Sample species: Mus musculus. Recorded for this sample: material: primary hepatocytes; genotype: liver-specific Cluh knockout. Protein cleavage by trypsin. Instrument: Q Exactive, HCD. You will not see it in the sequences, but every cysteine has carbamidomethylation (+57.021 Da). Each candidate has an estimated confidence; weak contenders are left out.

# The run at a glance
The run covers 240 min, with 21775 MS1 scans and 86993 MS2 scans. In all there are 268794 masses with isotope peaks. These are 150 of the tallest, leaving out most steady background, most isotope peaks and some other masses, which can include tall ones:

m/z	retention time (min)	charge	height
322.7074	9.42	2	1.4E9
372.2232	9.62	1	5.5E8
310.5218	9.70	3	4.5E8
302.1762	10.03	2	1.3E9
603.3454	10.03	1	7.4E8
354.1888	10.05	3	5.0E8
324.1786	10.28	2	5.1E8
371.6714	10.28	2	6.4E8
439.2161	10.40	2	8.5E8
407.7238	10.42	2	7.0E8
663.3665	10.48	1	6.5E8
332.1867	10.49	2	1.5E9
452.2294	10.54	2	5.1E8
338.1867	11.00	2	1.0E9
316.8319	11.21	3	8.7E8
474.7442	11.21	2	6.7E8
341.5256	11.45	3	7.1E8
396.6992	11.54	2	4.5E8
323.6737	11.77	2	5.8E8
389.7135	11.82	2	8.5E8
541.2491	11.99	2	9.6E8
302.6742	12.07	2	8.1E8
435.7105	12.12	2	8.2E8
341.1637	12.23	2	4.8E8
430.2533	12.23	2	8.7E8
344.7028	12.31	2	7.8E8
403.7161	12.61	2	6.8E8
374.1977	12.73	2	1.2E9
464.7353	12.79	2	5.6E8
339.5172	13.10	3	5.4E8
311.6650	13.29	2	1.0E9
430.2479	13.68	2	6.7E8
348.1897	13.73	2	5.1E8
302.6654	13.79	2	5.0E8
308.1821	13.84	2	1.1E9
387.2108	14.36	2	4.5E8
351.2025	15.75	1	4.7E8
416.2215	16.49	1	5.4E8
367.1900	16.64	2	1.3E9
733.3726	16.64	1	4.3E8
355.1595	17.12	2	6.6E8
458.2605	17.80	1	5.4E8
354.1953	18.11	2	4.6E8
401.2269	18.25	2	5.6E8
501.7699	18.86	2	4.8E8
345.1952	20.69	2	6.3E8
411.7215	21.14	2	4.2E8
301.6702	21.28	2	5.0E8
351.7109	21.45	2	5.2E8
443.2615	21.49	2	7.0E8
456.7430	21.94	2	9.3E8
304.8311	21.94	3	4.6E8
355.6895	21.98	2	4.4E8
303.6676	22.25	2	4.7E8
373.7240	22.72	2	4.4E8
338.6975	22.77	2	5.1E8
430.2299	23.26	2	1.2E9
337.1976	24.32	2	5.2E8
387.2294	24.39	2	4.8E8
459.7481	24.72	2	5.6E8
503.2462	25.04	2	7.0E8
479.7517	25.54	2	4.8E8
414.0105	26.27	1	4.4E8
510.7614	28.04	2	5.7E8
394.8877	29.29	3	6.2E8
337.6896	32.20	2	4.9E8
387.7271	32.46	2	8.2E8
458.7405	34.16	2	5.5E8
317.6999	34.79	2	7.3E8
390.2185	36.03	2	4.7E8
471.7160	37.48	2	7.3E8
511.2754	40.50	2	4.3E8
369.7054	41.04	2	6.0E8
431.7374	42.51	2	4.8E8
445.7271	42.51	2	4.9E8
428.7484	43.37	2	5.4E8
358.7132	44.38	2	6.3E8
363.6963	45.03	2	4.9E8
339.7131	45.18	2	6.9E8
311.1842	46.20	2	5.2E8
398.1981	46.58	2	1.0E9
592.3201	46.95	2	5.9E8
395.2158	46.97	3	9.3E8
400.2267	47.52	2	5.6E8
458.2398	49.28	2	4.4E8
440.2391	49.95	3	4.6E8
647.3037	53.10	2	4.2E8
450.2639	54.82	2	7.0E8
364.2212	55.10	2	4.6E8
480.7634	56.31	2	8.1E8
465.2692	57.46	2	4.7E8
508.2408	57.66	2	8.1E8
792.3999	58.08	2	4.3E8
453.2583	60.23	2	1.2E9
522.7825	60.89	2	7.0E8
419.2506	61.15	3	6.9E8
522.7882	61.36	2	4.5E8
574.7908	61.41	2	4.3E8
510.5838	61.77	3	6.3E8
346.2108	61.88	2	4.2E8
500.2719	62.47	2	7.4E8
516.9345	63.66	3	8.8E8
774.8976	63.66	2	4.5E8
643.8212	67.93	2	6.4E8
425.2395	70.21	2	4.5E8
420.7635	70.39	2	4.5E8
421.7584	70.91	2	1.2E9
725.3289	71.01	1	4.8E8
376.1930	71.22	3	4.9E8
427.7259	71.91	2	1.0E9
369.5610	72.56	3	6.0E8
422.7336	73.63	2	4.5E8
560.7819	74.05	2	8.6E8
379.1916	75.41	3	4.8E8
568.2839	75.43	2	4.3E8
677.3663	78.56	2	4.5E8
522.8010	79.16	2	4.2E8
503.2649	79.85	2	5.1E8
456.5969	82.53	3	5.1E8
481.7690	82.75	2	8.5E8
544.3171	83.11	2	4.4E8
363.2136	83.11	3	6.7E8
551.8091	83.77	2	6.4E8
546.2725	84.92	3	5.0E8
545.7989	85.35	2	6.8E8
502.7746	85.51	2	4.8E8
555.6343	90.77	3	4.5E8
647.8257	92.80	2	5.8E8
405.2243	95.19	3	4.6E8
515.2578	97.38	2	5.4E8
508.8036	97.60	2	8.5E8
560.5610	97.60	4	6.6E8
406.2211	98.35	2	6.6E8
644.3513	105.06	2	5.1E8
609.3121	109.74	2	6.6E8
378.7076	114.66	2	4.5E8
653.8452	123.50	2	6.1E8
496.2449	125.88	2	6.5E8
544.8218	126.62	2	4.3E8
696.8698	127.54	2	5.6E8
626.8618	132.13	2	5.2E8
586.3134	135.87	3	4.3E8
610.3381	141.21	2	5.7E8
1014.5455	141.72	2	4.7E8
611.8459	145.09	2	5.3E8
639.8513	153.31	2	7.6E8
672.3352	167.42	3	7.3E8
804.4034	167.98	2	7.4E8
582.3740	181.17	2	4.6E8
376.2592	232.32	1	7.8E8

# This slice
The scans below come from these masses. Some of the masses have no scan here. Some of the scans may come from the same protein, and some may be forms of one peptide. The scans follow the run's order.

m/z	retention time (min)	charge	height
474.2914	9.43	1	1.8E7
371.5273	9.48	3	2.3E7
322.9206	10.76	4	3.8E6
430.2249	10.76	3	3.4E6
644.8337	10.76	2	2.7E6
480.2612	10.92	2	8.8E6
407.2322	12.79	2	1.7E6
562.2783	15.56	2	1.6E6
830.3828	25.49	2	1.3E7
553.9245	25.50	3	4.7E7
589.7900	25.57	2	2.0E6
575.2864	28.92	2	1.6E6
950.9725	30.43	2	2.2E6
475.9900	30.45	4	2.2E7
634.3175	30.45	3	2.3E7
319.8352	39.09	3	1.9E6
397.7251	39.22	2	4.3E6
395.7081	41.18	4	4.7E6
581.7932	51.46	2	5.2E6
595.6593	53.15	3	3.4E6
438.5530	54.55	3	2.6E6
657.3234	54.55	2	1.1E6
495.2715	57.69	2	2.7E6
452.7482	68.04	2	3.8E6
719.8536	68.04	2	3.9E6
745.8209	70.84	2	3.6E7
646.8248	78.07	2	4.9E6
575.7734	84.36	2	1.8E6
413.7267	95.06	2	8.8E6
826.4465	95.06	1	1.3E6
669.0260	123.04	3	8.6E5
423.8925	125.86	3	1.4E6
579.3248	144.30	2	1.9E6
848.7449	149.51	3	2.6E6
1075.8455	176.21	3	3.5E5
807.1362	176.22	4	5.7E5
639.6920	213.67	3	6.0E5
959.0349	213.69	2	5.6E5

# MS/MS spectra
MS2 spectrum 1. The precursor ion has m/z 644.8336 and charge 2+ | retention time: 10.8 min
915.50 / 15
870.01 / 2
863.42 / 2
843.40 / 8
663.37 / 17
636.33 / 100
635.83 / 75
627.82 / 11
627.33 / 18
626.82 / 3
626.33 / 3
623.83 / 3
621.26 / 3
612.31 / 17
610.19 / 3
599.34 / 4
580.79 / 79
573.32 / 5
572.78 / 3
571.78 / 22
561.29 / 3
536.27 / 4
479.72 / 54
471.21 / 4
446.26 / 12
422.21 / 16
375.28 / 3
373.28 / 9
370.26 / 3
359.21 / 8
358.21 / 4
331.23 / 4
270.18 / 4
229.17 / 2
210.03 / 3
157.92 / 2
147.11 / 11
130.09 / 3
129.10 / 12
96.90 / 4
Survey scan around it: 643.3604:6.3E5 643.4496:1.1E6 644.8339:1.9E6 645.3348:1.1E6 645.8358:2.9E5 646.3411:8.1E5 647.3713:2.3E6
Possible identities:
  QASRREDDIAK, 99%
Peaks accounted for:
129.10  y1-H2O
130.09  y1-NH3
147.11  y1
331.23  y3
422.21  b7(2+)
446.26  y4
471.21  b8-NH3(2+)
479.72  b8(2+)
536.27  b9(2+)
561.29  y5
571.78  b10(2+)
599.34  b5
635.83  precursor-H2O(2+)
636.33  precursor-NH3(2+)
843.40  b7

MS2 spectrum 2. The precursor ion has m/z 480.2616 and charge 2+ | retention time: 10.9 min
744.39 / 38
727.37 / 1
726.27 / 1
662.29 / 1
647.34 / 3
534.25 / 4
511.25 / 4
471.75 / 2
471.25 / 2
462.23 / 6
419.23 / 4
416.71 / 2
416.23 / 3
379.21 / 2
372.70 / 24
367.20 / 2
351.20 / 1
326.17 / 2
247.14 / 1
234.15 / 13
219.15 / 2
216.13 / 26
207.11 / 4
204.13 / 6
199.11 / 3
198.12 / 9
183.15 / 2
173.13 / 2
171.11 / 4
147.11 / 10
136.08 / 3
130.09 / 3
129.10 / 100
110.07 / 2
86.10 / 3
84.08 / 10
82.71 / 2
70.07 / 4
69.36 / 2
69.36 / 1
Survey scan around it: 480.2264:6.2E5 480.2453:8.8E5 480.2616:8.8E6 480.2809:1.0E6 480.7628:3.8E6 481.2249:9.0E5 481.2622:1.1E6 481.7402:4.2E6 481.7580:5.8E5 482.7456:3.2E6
Possible identities:
  SKPLDNASK, 99%
Peaks accounted for:
70.07  immonium P
84.08  immonium K-NH3
86.10  immonium L/I
129.10  y1-H2O
130.09  y1-NH3
147.11  y1
198.12  b2-H2O
199.11  b2-NH3
216.13  b2
234.15  y2
326.17  int PLD
372.70  y7(2+)
419.23  y4
471.25  precursor-H2O(2+)
471.75  precursor-NH3(2+)
511.25  int PLDNA
534.25  y5
647.34  y6
727.37  y7-NH3
744.39  y7

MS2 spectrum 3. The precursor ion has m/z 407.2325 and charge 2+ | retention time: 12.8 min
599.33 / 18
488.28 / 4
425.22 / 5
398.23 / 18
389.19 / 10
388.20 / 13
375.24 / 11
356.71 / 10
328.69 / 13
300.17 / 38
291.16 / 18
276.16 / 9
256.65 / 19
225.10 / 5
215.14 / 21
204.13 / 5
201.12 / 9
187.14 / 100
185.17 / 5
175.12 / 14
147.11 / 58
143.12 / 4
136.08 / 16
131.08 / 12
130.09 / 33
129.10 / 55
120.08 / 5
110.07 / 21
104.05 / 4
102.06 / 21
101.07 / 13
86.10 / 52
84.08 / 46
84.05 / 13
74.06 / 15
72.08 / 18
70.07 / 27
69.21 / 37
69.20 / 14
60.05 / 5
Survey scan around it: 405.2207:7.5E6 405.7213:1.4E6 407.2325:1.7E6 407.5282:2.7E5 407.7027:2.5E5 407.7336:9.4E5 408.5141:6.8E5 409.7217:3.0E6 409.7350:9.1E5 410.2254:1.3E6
Possible identities:
  TLSHTVR, 98%
Peaks accounted for:
60.05  immonium S
72.08  immonium V
74.06  a1
86.10  immonium L/I
110.07  immonium H
175.12  y1
187.14  a2
201.12  int LS
215.14  b2
225.10  int SH
256.65  y4(2+)
291.16  y5-H2O(2+)
300.17  y5(2+)
356.71  y6(2+)
375.24  y3
398.23  precursor-H2O(2+)
599.33  y5

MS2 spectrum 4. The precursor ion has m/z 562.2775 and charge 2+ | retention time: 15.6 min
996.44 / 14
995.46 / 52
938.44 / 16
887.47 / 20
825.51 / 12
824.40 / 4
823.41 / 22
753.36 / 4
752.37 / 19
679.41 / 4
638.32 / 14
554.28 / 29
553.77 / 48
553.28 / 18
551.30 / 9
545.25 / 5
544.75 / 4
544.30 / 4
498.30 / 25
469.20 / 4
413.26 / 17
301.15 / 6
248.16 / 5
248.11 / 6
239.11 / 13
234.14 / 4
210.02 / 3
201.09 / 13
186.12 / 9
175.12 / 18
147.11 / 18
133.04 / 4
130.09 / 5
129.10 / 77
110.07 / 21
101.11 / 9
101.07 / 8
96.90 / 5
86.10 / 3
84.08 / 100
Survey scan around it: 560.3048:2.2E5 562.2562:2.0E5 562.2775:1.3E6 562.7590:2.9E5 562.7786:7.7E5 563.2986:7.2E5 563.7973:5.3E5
Possible identities:
  KGDANSYNVR, 99%
Peaks accounted for:
84.08  immonium K-NH3
101.11  a1
175.12  y1
186.12  b2
301.15  b3
469.20  b5-NH3
551.30  y4
553.28  precursor-H2O(2+)
553.77  precursor-NH3(2+)
638.32  y5
752.37  y6
823.41  y7
938.44  y8
995.46  y9

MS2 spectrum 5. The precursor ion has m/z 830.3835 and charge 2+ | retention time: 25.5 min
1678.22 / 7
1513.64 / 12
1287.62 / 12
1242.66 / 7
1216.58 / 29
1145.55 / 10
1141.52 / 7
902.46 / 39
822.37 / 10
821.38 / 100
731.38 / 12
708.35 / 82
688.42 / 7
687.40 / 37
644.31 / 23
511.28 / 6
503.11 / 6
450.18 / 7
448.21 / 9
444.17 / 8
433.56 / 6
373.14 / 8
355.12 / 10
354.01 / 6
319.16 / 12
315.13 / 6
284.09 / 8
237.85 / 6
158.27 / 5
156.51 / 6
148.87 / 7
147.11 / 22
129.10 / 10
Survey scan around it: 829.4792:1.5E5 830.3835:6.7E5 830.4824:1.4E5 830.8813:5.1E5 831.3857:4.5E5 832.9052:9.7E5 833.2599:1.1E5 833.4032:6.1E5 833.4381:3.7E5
Possible identities:
  EDGAAAQDGRLQEGDK, 99%
Peaks accounted for:
129.10  y1-H2O
147.11  y1
284.09  b3-H2O
315.13  int AQD
319.16  y3
355.12  b4-H2O
373.14  b4
444.17  b5
448.21  y4
644.31  y12(2+)
708.35  y14(2+)
821.38  precursor-H2O(2+)
902.46  y8
1145.55  y10
1216.58  y11
1287.62  y12
1513.64  b15

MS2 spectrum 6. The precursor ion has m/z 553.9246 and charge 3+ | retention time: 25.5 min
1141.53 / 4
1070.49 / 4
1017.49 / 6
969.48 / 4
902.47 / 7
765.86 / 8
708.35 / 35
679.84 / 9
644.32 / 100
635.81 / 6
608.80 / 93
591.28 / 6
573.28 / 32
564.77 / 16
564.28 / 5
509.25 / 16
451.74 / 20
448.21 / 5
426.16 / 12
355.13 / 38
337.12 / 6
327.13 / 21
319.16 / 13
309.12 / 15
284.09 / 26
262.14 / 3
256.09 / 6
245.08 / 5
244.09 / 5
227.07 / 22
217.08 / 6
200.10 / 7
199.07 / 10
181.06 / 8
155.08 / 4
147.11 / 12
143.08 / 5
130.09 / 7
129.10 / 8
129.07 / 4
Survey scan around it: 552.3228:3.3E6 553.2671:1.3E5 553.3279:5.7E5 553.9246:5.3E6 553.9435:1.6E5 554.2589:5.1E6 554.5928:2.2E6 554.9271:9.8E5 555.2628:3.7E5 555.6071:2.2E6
The same neutral mass as scan 5, at another charge and at about the same time. Shared peaks include that scan's y1, y3, y4, y8, y12(2+) and y14(2+).
Possible identities:
  EDGAAAQDGRLQEGDK, 99%
Peaks accounted for:
129.07  int GA
129.10  y1-H2O
130.09  y1-NH3
143.08  int AA
147.11  y1
200.10  int AQ
217.08  a2
227.07  b2-H2O
244.09  int QD
245.08  b2
262.14  y2
284.09  b3-H2O
319.16  y3
355.13  b4-H2O
426.16  b5-H2O
448.21  y4
451.74  y8(2+)
509.25  y9(2+)
564.28  y10-H2O(2+)
564.77  y10-NH3(2+)
573.28  y10(2+)
608.80  y11(2+)
635.81  y12-NH3(2+)
644.32  y12(2+)
679.84  y13(2+)
708.35  y14(2+)
765.86  y15(2+)
902.47  y8
1017.49  y9

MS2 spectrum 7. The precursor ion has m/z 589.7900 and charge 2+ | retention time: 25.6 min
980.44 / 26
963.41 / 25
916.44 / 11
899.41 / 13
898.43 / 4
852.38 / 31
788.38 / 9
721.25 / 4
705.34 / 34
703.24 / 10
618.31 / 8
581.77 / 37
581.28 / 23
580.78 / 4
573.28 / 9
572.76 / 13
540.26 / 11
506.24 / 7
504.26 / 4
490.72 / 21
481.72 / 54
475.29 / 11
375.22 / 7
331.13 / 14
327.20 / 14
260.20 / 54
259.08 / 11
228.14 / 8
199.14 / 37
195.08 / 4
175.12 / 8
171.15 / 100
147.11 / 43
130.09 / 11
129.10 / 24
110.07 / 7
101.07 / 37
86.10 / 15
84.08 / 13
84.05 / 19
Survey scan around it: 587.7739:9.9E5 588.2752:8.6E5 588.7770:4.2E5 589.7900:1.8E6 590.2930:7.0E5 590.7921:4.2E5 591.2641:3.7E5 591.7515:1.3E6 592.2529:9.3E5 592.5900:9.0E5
Possible identities:
  VVQM[Oxidation]SNEDIK, 99%
Peaks accounted for:
84.05  immonium E-H2O
84.08  immonium K-NH3
86.10  immonium L/I
101.07  immonium Q
129.10  y1-H2O
130.09  y1-NH3
147.11  y1
171.15  a2
199.14  b2
228.14  int VQ
260.20  y2
327.20  b3
331.13  int SNE
375.22  y3
481.72  y8-H2O(2+)
490.72  y8(2+)
504.26  y4
540.26  y9(2+)
580.78  precursor-H2O(2+)
581.28  precursor-NH3(2+)
618.31  y5
705.34  y6
788.38  y7-CH4SO
852.38  y7
916.44  y8-CH4SO
963.41  y8-NH3
980.44  y8

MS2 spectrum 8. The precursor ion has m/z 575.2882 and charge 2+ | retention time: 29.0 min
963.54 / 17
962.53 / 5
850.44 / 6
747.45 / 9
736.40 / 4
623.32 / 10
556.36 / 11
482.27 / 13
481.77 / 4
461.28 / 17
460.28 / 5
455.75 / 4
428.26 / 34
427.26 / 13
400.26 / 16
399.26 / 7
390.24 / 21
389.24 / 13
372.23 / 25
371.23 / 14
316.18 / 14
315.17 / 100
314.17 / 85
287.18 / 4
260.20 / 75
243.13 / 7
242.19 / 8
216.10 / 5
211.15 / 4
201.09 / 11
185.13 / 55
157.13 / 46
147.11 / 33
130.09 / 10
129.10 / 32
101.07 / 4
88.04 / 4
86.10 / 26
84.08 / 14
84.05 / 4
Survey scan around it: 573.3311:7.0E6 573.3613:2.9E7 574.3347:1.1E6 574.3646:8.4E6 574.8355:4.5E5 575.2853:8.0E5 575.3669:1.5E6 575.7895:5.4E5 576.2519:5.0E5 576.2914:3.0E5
Possible identities:
  NGQNLGYQGAK, 90%
Peaks accounted for:
84.05  immonium Q-NH3
84.08  immonium K-NH3
86.10  immonium L/I
101.07  immonium Q
129.10  y1-H2O
130.09  y1-NH3
147.11  y1
623.32  y6
736.40  y7
850.44  y8

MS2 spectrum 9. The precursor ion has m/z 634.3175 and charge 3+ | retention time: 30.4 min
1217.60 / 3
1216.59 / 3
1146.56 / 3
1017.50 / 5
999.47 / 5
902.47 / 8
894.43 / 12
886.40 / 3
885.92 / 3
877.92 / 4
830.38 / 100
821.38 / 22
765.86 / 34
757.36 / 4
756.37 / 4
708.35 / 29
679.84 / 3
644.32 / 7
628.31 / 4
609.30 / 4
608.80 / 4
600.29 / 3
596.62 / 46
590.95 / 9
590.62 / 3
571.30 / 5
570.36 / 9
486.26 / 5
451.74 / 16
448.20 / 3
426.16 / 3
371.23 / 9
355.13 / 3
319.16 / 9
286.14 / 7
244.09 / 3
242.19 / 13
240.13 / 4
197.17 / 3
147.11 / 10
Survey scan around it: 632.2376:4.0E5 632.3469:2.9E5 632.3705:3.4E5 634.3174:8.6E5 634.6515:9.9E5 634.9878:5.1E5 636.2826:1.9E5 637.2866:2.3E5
Against scan 5, this peptide measures about 241.18 Da heavier. The peaks in common include scan 5's y1, y3, y4, y8, y11, y12(2+) and y14(2+).
Possible identities:
  IKEDGAAAQDGRLQEGDK, 99%
Peaks accounted for:
147.11  y1
242.19  b2
244.09  int QD
319.16  y3
371.23  b3
448.20  y4
451.74  y8(2+)
486.26  b4
596.62  y17(3+)
600.29  y11-NH3(2+)
608.80  y11(2+)
609.30  y11(2+)+i
628.31  precursor-H2O(3+)
644.32  y12(2+)
679.84  y13(2+)
708.35  y14(2+)
765.86  y15(2+)
821.38  y16-H2O(2+)
830.38  y16(2+)
877.92  b17(2+)
885.92  y17-NH3(2+)
894.43  y17(2+)
902.47  y8
999.47  b10
1017.50  y9
1216.59  y11
1217.60  y11+i

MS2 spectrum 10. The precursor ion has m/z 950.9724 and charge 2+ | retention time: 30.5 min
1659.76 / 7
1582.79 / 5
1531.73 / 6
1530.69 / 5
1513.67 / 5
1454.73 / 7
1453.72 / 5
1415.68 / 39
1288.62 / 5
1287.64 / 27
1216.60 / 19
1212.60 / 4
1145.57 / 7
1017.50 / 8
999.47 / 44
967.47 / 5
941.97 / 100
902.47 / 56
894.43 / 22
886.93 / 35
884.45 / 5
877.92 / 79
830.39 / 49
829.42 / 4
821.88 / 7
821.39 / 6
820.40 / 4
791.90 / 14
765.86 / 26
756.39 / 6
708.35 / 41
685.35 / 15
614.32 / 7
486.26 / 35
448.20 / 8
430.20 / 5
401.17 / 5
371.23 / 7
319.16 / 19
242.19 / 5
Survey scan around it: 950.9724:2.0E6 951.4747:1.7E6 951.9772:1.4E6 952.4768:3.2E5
Same neutral mass as scan 9, in a different charge state and at about the same time. The peaks in common include that scan's y4, y8, y9, y11, y14(2+), y15(2+), y16(2+) and y17(2+).
Possible identities:
  IKEDGAAAQDGRLQEGDK, 99%
Peaks accounted for:
242.19  b2
319.16  y3
371.23  b3
430.20  y4-H2O
448.20  y4
486.26  b4
614.32  b6
685.35  b7
708.35  y14(2+)
756.39  b8
765.86  y15(2+)
791.90  b15(2+)
820.40  b16(2+)
821.39  y16-H2O(2+)
821.88  y16-H2O(2+)+i
830.39  y16(2+)
877.92  b17(2+)
884.45  b9
894.43  y17(2+)
902.47  y8
941.97  precursor-H2O(2+)
999.47  b10
1017.50  y9
1212.60  b12
1216.60  y11
1287.64  y12
1415.68  y14
1582.79  b15
1659.76  y16

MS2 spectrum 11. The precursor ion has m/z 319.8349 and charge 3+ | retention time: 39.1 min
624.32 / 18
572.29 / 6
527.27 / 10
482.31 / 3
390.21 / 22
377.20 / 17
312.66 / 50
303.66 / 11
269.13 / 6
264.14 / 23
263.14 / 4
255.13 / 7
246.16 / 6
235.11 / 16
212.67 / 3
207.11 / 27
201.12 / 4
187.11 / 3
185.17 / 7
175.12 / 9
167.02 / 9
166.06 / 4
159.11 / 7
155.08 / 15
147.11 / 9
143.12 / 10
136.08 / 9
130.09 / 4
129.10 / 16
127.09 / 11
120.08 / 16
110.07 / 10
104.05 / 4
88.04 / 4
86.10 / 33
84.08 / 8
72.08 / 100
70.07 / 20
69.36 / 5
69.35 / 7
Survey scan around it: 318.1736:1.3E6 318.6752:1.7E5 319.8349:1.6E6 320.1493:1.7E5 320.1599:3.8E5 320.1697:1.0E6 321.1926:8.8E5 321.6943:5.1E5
Possible identities:
  VSFPHSAGR, 99%
Peaks accounted for:
70.07  immonium P
72.08  immonium V
110.07  immonium H
120.08  immonium F
159.11  a2
175.12  y1
187.11  b2
207.11  int SF-CO
235.11  int SF
255.13  y5-H2O(2+)
264.14  y5(2+)
303.66  y6-H2O(2+)
312.66  y6(2+)
377.20  y7-H2O(2+)
390.21  y4
527.27  y5
624.32  y6

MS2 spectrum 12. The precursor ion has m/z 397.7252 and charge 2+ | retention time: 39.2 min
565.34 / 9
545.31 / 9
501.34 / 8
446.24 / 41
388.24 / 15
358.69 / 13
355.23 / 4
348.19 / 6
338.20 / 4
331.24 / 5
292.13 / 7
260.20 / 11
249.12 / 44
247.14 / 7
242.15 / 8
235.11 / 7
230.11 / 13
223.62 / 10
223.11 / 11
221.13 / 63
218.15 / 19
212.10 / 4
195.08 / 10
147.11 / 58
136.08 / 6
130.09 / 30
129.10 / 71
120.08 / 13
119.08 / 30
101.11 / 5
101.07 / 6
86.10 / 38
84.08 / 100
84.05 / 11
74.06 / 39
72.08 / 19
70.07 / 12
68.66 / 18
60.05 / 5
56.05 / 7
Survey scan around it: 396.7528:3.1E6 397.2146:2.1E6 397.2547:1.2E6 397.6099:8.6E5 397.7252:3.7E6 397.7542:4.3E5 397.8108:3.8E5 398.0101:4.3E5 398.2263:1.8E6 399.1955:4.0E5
Possible identities:
  TQSFIAK, 65%
Peaks accounted for:
60.05  immonium S
74.06  a1
84.05  immonium Q-NH3
84.08  immonium K-NH3
86.10  immonium L/I
101.07  immonium Q
101.11  immonium K
120.08  immonium F
129.10  y1-H2O
130.09  y1-NH3
147.11  y1
212.10  b2-H2O
218.15  y2
230.11  b2
331.24  y3
338.20  y6-H2O(2+)
348.19  int SFI
565.34  y5

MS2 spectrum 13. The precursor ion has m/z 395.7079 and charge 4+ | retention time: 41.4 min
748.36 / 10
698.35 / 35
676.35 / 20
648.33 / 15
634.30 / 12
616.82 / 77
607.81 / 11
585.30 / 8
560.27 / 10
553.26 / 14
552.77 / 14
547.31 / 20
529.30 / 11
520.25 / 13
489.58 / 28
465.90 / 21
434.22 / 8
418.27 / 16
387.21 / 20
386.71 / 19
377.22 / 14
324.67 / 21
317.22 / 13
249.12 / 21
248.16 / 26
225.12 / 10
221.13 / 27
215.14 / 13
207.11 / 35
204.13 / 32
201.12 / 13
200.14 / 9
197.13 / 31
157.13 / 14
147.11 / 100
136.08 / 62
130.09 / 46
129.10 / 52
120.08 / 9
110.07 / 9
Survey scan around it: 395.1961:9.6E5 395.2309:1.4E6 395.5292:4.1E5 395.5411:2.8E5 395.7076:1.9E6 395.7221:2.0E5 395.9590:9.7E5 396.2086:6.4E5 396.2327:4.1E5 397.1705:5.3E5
Possible identities:
  IAYLRAEDSEREK, 99%
Peaks accounted for:
129.10  y1-H2O
130.09  y1-NH3
136.08  immonium Y
147.11  y1
157.13  a2
324.67  y5(2+)
465.90  y11(3+)
489.58  y12(3+)
560.27  y9(2+)
607.81  y10-H2O(2+)
616.82  y10(2+)
648.33  y5
698.35  y11(2+)

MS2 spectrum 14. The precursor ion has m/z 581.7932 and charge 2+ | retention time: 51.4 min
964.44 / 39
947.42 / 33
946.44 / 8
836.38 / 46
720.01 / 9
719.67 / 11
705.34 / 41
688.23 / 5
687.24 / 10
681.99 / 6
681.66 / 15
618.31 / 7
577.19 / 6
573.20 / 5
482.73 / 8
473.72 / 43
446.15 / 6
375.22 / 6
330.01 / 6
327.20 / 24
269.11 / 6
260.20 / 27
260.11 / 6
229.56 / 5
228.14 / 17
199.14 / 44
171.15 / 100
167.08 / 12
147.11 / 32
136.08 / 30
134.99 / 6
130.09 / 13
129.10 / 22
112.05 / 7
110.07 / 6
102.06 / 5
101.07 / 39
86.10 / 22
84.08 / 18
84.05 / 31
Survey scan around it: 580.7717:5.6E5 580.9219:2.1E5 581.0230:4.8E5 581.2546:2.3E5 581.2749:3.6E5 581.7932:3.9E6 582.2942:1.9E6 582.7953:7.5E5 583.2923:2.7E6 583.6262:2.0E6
Compared with scan 7, this peptide measures about 15.99 Da lighter. Shared peaks include that scan's b2, b3, y1, y2, y3, y5 and y6. Moved by the same mass, divided by the ion's charge: that scan's y7 to 836.38, y8 to 964.44, y8(2+) to 482.73.
Possible identities:
  VVQMSNEDIK, 99%
Peaks accounted for:
84.05  immonium E-H2O
84.08  immonium K-NH3
86.10  immonium L/I
101.07  immonium Q
102.06  immonium E
129.10  y1-H2O
130.09  y1-NH3
147.11  y1
171.15  a2
199.14  b2
228.14  int VQ
260.11  int QM
260.20  y2
327.20  b3
375.22  y3
446.15  int SNED
473.72  y8-H2O(2+)
482.73  y8(2+)
618.31  y5
705.34  y6
836.38  y7
946.44  y8-H2O
947.42  y8-NH3
964.44  y8

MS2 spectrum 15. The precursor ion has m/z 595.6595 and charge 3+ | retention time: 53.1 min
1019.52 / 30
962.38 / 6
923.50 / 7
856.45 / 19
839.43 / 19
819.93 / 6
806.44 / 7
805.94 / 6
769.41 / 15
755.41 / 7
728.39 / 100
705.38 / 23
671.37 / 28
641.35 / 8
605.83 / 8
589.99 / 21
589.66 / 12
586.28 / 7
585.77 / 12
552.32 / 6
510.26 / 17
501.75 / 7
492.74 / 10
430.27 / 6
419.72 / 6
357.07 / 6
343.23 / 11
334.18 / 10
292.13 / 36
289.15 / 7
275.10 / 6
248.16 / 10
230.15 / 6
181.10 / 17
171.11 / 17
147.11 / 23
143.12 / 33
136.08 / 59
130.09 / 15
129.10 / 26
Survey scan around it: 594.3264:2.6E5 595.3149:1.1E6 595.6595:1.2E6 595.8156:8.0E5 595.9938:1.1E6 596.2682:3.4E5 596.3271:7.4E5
Possible identities:
  GLVREAREGLEAQQTK, 90%
Peaks accounted for:
129.10  y1-H2O
130.09  y1-NH3
143.12  a2
147.11  y1
171.11  b2
230.15  y2-H2O
248.16  y2
589.66  precursor-H2O(3+)
589.99  precursor-NH3(3+)
605.83  b11(2+)
641.35  b12(2+)
705.38  b13(2+)
769.41  b14(2+)
819.93  b15(2+)
856.45  y8-H2O
Apparently also in the isolation window: AVYQGPGSSPVK/2 at m/z 595.31, with b3 334.18, y3 343.23, y4 430.27, y7 671.37, y8 728.39, y10 1019.52

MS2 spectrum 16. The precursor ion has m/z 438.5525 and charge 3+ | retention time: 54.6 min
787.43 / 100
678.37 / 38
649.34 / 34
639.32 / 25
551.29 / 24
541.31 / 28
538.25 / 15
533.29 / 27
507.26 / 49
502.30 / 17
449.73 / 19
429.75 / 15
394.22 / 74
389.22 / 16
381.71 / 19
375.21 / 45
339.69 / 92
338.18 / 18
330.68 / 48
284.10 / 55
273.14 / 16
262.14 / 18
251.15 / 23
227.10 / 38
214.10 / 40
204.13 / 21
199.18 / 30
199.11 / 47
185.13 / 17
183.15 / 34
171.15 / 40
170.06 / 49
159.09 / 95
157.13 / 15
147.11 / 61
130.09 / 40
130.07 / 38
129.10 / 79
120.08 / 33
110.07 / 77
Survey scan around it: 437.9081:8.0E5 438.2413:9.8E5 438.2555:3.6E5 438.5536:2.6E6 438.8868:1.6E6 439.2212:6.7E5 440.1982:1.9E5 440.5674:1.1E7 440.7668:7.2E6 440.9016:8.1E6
Possible identities:
  WNPEPNCIRK, 90%
Peaks accounted for:
129.10  y1-H2O
130.09  y1-NH3
147.11  y1
159.09  immonium W
273.14  a2
284.10  b2-NH3
394.22  y6(2+)
449.73  y7-H2O(2+)
507.26  y8(2+)
787.43  y6

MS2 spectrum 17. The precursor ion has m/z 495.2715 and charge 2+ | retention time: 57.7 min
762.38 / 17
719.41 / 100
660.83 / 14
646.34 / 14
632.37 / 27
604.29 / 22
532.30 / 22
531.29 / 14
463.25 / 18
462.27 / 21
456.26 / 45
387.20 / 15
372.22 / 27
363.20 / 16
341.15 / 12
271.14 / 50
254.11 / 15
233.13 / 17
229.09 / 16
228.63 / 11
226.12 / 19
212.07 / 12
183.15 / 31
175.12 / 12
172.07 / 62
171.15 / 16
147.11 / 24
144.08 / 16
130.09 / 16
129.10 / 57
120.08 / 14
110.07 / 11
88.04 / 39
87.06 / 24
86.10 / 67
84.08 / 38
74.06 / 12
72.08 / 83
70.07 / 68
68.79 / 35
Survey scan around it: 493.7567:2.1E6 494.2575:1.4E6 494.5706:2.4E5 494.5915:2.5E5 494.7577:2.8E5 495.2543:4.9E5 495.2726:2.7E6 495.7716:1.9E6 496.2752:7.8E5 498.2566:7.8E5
Possible identities:
  NGVSGLVTSR, 99%
Peaks accounted for:
72.08  immonium V
74.06  immonium T
86.10  immonium L/I
87.06  a1
144.08  a2
172.07  b2
175.12  y1
254.11  b3-NH3
271.14  b3
341.15  b4-NH3
363.20  y3
462.27  y4
632.37  y6
719.41  y7

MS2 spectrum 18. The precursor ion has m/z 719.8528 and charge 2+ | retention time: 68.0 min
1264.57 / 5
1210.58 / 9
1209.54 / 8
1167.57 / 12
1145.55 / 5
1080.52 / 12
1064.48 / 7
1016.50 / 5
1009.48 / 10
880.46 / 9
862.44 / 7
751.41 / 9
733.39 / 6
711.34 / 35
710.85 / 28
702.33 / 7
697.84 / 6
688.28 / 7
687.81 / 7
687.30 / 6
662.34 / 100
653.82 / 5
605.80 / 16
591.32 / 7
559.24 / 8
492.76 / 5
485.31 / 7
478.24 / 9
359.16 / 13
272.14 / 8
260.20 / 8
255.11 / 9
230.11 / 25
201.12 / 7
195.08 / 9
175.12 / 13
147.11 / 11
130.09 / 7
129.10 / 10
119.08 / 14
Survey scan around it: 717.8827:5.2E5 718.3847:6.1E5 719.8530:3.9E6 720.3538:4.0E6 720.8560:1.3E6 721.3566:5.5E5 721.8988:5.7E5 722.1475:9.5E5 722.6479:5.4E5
Possible identities:
  DRSAEETFQLSR, 99%
Peaks accounted for:
175.12  y1
201.12  int LS
255.11  b2-NH3
272.14  b2
559.24  b5
653.82  y11-NH3(2+)
662.34  y11(2+)
688.28  b6
710.85  precursor-H2O(2+)
711.34  precursor-NH3(2+)
733.39  y6-H2O
751.41  y6
862.44  y7-H2O
880.46  y7
1009.48  y8
1064.48  b9
1080.52  y9
1167.57  y10
1264.57  b11
Apparently also in the isolation window: TQEAM[Oxidation]EAALAMEK/2 at m/z 719.83, with y1 147.11, b2 230.11, b3 359.16, y4 478.24, y5 591.32, y11 1209.54

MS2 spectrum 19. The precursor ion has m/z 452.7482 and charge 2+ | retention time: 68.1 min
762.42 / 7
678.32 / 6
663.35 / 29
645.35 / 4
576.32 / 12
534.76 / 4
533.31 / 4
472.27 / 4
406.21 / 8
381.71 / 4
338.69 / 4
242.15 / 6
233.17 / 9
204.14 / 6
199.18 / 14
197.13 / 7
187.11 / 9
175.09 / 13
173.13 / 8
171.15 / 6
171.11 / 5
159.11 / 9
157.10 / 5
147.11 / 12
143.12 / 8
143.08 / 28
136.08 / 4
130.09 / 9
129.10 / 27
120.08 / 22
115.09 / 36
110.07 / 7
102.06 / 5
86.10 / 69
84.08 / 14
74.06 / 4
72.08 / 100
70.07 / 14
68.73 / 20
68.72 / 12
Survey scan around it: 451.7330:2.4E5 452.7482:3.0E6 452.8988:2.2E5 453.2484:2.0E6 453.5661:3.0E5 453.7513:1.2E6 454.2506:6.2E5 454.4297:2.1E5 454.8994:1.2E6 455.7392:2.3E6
Possible identities: not identified

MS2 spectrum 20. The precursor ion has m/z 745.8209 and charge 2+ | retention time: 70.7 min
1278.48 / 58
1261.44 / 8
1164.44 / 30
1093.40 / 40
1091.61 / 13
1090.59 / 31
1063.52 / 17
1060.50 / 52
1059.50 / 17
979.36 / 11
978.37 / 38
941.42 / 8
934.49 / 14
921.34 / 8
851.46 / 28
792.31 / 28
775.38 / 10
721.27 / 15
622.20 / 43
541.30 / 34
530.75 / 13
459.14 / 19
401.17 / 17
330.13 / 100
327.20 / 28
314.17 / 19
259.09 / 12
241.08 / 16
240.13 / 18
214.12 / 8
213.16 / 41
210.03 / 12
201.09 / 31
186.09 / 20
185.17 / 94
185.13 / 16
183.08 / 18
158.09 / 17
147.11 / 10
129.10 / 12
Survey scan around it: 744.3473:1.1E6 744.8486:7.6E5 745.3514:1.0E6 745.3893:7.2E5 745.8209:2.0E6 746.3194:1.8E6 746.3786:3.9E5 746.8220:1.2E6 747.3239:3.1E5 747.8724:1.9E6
Possible identities: unidentified

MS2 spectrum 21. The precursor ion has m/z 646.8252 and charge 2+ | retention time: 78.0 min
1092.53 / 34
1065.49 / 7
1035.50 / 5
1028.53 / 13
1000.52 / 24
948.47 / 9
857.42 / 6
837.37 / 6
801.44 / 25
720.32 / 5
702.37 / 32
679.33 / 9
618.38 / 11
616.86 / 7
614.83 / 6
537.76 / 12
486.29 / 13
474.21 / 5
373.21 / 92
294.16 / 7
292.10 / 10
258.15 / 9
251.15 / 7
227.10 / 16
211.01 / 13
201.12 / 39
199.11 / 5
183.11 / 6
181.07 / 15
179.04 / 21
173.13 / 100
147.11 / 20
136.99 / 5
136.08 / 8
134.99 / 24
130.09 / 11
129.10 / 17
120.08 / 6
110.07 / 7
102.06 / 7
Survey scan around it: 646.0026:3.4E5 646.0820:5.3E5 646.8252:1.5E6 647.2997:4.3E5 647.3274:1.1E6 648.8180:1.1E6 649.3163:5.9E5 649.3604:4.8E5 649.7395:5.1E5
Possible identities: no confident match

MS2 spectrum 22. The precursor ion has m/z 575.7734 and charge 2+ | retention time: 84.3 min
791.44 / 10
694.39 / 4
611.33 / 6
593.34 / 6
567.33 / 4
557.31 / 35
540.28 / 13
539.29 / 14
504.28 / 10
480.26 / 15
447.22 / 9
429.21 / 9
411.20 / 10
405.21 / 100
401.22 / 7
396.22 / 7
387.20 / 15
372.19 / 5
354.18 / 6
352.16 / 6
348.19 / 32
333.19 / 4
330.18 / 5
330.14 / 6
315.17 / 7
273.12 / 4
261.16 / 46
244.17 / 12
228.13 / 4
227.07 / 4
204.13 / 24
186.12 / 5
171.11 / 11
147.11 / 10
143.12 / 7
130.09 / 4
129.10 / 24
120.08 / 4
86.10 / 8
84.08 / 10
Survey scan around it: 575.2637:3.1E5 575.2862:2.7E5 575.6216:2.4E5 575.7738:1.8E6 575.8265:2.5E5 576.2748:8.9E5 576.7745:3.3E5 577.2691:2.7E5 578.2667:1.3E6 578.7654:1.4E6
Possible identities:
  EDDPTIFSAR, 90%
Peaks accounted for:
86.10  immonium L/I
120.08  immonium F
227.07  b2-H2O
333.19  y3
396.22  y7(2+)
480.26  y4
593.34  y5
694.39  y6
791.44  y7

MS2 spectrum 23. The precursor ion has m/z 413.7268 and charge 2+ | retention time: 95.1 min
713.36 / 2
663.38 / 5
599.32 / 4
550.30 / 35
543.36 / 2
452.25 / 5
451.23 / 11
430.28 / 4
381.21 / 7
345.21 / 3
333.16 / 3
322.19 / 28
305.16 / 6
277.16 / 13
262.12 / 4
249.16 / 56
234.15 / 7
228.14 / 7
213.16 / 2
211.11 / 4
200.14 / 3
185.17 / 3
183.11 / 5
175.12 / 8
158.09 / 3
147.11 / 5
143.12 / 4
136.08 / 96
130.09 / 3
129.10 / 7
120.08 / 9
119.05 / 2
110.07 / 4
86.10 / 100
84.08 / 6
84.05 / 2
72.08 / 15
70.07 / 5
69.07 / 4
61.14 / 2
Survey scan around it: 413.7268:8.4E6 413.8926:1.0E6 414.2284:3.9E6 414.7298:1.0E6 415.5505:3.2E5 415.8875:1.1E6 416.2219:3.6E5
Possible identities:
  INFAFSK, 99%
Peaks accounted for:
84.08  immonium K-NH3
86.10  immonium L/I
120.08  immonium F
129.10  y1-H2O
130.09  y1-NH3
147.11  y1
200.14  a2
211.11  b2-NH3
228.14  b2
234.15  y2
333.16  int NFA
381.21  y3
452.25  y4
599.32  y5
713.36  y6

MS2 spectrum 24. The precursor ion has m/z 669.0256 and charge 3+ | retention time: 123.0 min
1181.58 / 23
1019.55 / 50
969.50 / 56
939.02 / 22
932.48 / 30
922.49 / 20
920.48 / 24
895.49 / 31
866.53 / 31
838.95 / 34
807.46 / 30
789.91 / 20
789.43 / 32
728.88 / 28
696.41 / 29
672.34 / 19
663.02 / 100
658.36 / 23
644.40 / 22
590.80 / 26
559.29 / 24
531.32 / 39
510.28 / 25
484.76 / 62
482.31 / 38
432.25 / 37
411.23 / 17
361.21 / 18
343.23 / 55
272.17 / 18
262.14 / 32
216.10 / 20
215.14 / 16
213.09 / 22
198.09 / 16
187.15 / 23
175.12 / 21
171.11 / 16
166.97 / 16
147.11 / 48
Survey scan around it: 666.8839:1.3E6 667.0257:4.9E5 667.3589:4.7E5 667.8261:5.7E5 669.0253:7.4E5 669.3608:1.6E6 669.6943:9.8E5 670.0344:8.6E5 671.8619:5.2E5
Possible identities:
  QSIVLRSSDPDYLVAVDK, 99%
Peaks accounted for:
147.11  y1
171.11  int VA
198.09  b2-H2O
213.09  int DP
216.10  b2
262.14  y2
361.21  y3
411.23  b4-NH3
432.25  y4
484.76  b9-H2O(2+)
510.28  y9(2+)
531.32  y5
590.80  b11-H2O(2+)
644.40  y6
663.02  precursor-H2O(3+)
672.34  b12-H2O(2+)
728.88  b13-H2O(2+)
789.43  y14(2+)
807.46  y7
838.95  y15(2+)
895.49  y16(2+)
922.49  y8
939.02  y17(2+)
969.50  b9-NH3
1019.55  y9
1181.58  b11-NH3

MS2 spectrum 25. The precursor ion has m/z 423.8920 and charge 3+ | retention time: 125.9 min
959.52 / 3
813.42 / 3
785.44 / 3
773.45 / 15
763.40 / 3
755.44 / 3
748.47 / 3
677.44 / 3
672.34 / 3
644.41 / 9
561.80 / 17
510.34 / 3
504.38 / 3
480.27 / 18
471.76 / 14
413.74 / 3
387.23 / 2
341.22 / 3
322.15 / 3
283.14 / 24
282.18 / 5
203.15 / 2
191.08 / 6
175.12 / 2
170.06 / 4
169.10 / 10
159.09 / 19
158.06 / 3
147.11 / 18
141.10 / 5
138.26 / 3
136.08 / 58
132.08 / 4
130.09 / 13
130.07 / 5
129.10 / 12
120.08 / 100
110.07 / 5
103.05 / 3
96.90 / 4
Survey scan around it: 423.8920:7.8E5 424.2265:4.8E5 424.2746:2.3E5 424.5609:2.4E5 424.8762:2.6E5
Possible identities:
  FYWEDRLLK, 99%
Peaks accounted for:
120.08  immonium F
129.10  y1-H2O
130.09  y1-NH3
136.08  immonium Y
147.11  y1
159.09  immonium W
283.14  a2
387.23  y6(2+)
471.76  y7-NH3(2+)
480.27  y7(2+)
561.80  y8(2+)
644.41  y5
755.44  y6-H2O
773.45  y6
959.52  y7

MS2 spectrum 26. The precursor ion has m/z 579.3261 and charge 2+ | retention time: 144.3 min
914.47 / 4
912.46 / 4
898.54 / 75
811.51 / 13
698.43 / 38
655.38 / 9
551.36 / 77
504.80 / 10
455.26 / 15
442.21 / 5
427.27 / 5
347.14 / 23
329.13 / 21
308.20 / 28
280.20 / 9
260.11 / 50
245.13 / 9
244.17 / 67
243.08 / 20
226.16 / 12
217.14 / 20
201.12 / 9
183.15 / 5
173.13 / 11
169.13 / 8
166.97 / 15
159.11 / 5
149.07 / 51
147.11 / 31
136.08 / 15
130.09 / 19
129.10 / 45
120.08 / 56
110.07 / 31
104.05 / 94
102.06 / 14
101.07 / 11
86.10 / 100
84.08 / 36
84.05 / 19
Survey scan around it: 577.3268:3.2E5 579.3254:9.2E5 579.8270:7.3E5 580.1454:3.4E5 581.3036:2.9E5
Possible identities:
  MQSIFPPIPK, 99%
Peaks accounted for:
84.05  immonium Q-NH3
84.08  immonium K-NH3
86.10  immonium L/I
101.07  immonium Q
104.05  immonium M
120.08  immonium F
129.10  y1-H2O
130.09  y1-NH3
147.11  y1
173.13  int SI-CO
201.12  int SI
226.16  y2-H2O
243.08  b2-NH3
244.17  y2
245.13  int FP
260.11  b2
308.20  int PPI
329.13  b3-H2O
347.14  b3
442.21  b4-H2O
455.26  int IFPP
504.80  y9-H2O(2+)
551.36  y5
698.43  y6
811.51  y7
898.54  y8

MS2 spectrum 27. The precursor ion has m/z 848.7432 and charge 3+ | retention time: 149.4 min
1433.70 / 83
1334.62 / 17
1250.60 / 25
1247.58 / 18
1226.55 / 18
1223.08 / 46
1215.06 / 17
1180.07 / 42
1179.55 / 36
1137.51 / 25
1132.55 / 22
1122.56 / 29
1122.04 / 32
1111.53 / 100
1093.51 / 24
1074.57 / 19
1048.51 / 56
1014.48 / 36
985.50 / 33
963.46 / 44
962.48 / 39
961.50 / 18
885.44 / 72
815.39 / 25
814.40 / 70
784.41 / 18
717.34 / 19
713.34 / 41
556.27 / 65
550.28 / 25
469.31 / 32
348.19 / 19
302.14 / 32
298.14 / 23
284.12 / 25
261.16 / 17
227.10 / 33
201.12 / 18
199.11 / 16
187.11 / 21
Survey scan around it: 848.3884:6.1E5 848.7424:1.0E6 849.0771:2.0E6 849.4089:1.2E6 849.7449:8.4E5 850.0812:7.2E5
Possible identities:
  VSDFGLSRVLEDDPEATYTTSGGK, 99%
Peaks accounted for:
187.11  b2
199.11  int PE-CO
201.12  int LS
227.10  int PE
261.16  y3
284.12  b3-H2O
298.14  int PEA
302.14  b3
348.19  y4
550.28  y6
556.27  y11(2+)
713.34  y7
717.34  b13(2+)
814.40  y8
885.44  y9
961.50  b9
963.46  y18(2+)
1014.48  y10
1048.51  b19(2+)
1093.51  y11-H2O
1111.53  y11
1122.04  y21(2+)
1179.55  y22(2+)
1223.08  y23(2+)
1226.55  y12
1433.70  b13

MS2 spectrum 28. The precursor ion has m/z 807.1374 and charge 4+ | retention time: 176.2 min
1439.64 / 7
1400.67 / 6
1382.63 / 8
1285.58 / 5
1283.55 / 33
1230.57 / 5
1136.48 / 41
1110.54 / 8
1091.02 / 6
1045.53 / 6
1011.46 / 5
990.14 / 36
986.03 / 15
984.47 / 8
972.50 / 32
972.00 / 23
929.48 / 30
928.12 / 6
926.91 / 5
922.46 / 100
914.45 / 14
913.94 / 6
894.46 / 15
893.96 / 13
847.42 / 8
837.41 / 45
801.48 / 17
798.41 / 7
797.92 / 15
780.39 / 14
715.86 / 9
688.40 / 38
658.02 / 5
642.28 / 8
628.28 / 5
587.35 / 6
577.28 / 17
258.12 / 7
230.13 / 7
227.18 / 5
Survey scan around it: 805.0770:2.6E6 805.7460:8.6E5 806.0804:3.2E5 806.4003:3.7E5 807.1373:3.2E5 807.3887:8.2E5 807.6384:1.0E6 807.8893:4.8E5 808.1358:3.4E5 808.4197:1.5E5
Possible identities:
  AWWDRYEEFVGLNEVREAQGNVTEAEK, 90%
Peaks accounted for:
230.13  a2
258.12  b2
577.28  y5
642.28  b9(2+)
715.86  y13(2+)
780.39  y14(2+)
837.41  y15(2+)
847.42  y8
893.96  y16(2+)
894.46  y16(2+)+i
913.94  y17-NH3(2+)
922.46  y17(2+)
928.12  y24(3+)
972.00  y18(2+)
972.50  y18(2+)+i
990.14  y25(3+)
1045.53  y19(2+)
1136.48  b8
1283.55  b9
1382.63  b10
1439.64  b11

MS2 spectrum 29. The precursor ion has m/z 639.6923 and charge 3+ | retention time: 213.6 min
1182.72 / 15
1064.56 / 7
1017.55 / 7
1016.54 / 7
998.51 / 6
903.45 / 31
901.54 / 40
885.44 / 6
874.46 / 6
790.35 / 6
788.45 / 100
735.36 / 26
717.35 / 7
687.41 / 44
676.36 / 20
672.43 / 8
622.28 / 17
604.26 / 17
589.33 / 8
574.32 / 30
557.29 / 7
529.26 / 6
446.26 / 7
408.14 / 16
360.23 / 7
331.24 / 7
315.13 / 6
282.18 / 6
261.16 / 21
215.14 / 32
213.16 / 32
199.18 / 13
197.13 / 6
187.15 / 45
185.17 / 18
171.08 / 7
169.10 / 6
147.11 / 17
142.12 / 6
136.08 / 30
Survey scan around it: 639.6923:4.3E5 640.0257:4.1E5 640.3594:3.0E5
Possible identities:
  ITYEDLPAIITIQDAIK, 99%
Peaks accounted for:
136.08  immonium Y
147.11  y1
169.10  int PA
187.15  a2
197.13  b2-H2O
215.14  b2
282.18  int LPA
315.13  int QDA
331.24  y3
408.14  int YED
446.26  y4
557.29  y5-NH3
574.32  y5
604.26  b5-H2O
622.28  b5
687.41  y6
717.35  b6-H2O
735.36  b6
788.45  y7
885.44  b8-H2O
901.54  y8
903.45  b8
998.51  b9-H2O
1016.54  b9
1017.55  b9+i
1182.72  y11

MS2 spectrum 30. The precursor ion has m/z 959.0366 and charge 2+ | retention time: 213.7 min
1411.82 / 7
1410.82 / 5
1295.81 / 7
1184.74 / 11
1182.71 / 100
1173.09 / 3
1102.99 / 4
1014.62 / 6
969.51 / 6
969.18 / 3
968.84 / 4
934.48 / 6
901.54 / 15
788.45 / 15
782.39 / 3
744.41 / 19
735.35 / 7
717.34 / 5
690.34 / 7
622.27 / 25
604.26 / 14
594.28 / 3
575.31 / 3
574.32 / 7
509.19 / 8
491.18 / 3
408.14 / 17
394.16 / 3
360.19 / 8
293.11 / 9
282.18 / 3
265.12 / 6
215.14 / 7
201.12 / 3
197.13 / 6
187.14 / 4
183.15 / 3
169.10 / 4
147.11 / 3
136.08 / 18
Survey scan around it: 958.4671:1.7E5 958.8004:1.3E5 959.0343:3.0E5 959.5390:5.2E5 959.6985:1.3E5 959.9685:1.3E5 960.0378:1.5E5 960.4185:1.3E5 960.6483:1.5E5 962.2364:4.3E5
Same neutral mass as scan 29, at another charge and at about the same time. The peaks in common include scan 29's b2, b5, b6, y1, y5, y7, y8 and y11.
Possible identities:
  ITYEDLPAIITIQDAIK, 99%
Peaks accounted for:
136.08  immonium Y
147.11  y1
169.10  int PA
187.14  a2
197.13  b2-H2O
215.14  b2
265.12  int TY
282.18  int LPA
293.11  int YE
360.19  b3-H2O
394.16  int TYE
408.14  int YED
509.19  int TYED
574.32  y5
594.28  a5
604.26  b5-H2O
622.27  b5
717.34  b6-H2O
735.35  b6
788.45  y7
901.54  y8
1014.62  y9
1182.71  y11
1295.81  y12
1410.82  y13
1411.82  y13+i

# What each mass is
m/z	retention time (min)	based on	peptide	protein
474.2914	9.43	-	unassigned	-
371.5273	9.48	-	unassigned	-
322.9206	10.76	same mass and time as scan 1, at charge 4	QASRREDDIAK	Xdh
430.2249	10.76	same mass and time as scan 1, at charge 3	QASRREDDIAK	Xdh
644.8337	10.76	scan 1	QASRREDDIAK	Xdh
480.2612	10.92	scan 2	SKPLDNASK	Stxbp3
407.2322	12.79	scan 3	TLSHTVR	Ccdc51
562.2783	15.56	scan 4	KGDANSYNVR	Epha2
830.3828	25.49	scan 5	EDGAAAQDGRLQEGDK	S2bpcox16
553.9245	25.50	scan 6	EDGAAAQDGRLQEGDK	S2bpcox16
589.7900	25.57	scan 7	VVQM[Oxidation]SNEDIK	Epha2
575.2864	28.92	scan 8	NGQNLGYQGAK	Pgghg
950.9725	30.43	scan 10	IKEDGAAAQDGRLQEGDK	S2bpcox16
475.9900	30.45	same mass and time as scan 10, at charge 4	IKEDGAAAQDGRLQEGDK	S2bpcox16
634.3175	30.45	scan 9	IKEDGAAAQDGRLQEGDK	S2bpcox16
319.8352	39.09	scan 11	VSFPHSAGR	Pgghg
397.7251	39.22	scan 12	TQSFIAK (uncertain)	Xdh, if the peptide is right
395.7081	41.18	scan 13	IAYLRAEDSEREK	Ccdc51
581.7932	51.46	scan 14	VVQMSNEDIK	Epha2
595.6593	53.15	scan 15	GLVREAREGLEAQQTK	Ccdc51
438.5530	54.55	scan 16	WNPEPNCIRK	Cfhr4
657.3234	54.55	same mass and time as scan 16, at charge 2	WNPEPNCIRK	Cfhr4
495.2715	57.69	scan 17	NGVSGLVTSR	Epha2
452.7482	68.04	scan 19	unassigned	-
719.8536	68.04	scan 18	DRSAEETFQLSR	Stxbp3
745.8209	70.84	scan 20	unassigned	-
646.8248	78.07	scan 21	unassigned	-
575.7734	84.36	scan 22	EDDPTIFSAR	Pgghg
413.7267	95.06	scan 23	INFAFSK	Pgghg
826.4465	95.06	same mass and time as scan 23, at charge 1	INFAFSK	Pgghg
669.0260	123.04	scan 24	QSIVLRSSDPDYLVAVDK	Glb1
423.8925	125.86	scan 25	FYWEDRLLK	Glb1
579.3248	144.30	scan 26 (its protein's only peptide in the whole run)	MQSIFPPIPK	Tmem242 (rests on one peptide)
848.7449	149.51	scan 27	VSDFGLSRVLEDDPEATYTTSGGK	Epha2
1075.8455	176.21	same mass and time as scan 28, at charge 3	AWWDRYEEFVGLNEVREAQGNVTEAEK	Ccdc51
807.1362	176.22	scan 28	AWWDRYEEFVGLNEVREAQGNVTEAEK	Ccdc51
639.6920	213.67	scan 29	ITYEDLPAIITIQDAIK	Xdh
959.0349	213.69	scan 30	ITYEDLPAIITIQDAIK	Xdh

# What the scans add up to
- Scans 1, 29 and 30: 2 peptides of Xanthine dehydrogenase/oxidase (Xdh, Q00519). These scans cover residues 425-435 and 690-706 of its 1335 residues. Scan 12 may belong here too.
- Scans 2 and 18: 2 peptides of Syntaxin-binding protein 3 (Stxbp3, Q60770). These scans cover residues 198-206 and 462-473 of its 592 residues.
- Scans 3, 13, 15 and 28: 4 peptides of Mitochondrial potassium channel (Ccdc51, Q3URS9). These scans cover residues 63-69, 78-104, 111-126 and 163-175 of its 406 residues.
- Scans 4, 7, 14, 17 and 27: 4 peptides of Ephrin type-A receptor 2 (Epha2, Q03145). These scans cover residues 417-426, 477-486, 756-779 and 937-946 of its 977 residues.
- Scans 5, 6, 9 and 10: 2 peptides of Cytochrome c oxidase assembly protein COX16 homolog, mitochondrial (S2bpcox16, E9PVN6). These scans cover residues 47-64 of its 182 residues.
- Scans 8, 11, 22 and 23: 4 peptides of Protein-glucosylgalactosylhydroxylysine glucosidase (Pgghg, Q8BP56). These scans cover residues 5-14, 334-344, 633-639 and 676-684 of its 690 residues.
- Scans 24 and 25: 2 peptides of Beta-galactosidase (Glb1, P23780). These scans cover residues 64-72 and 144-161 of its 647 residues.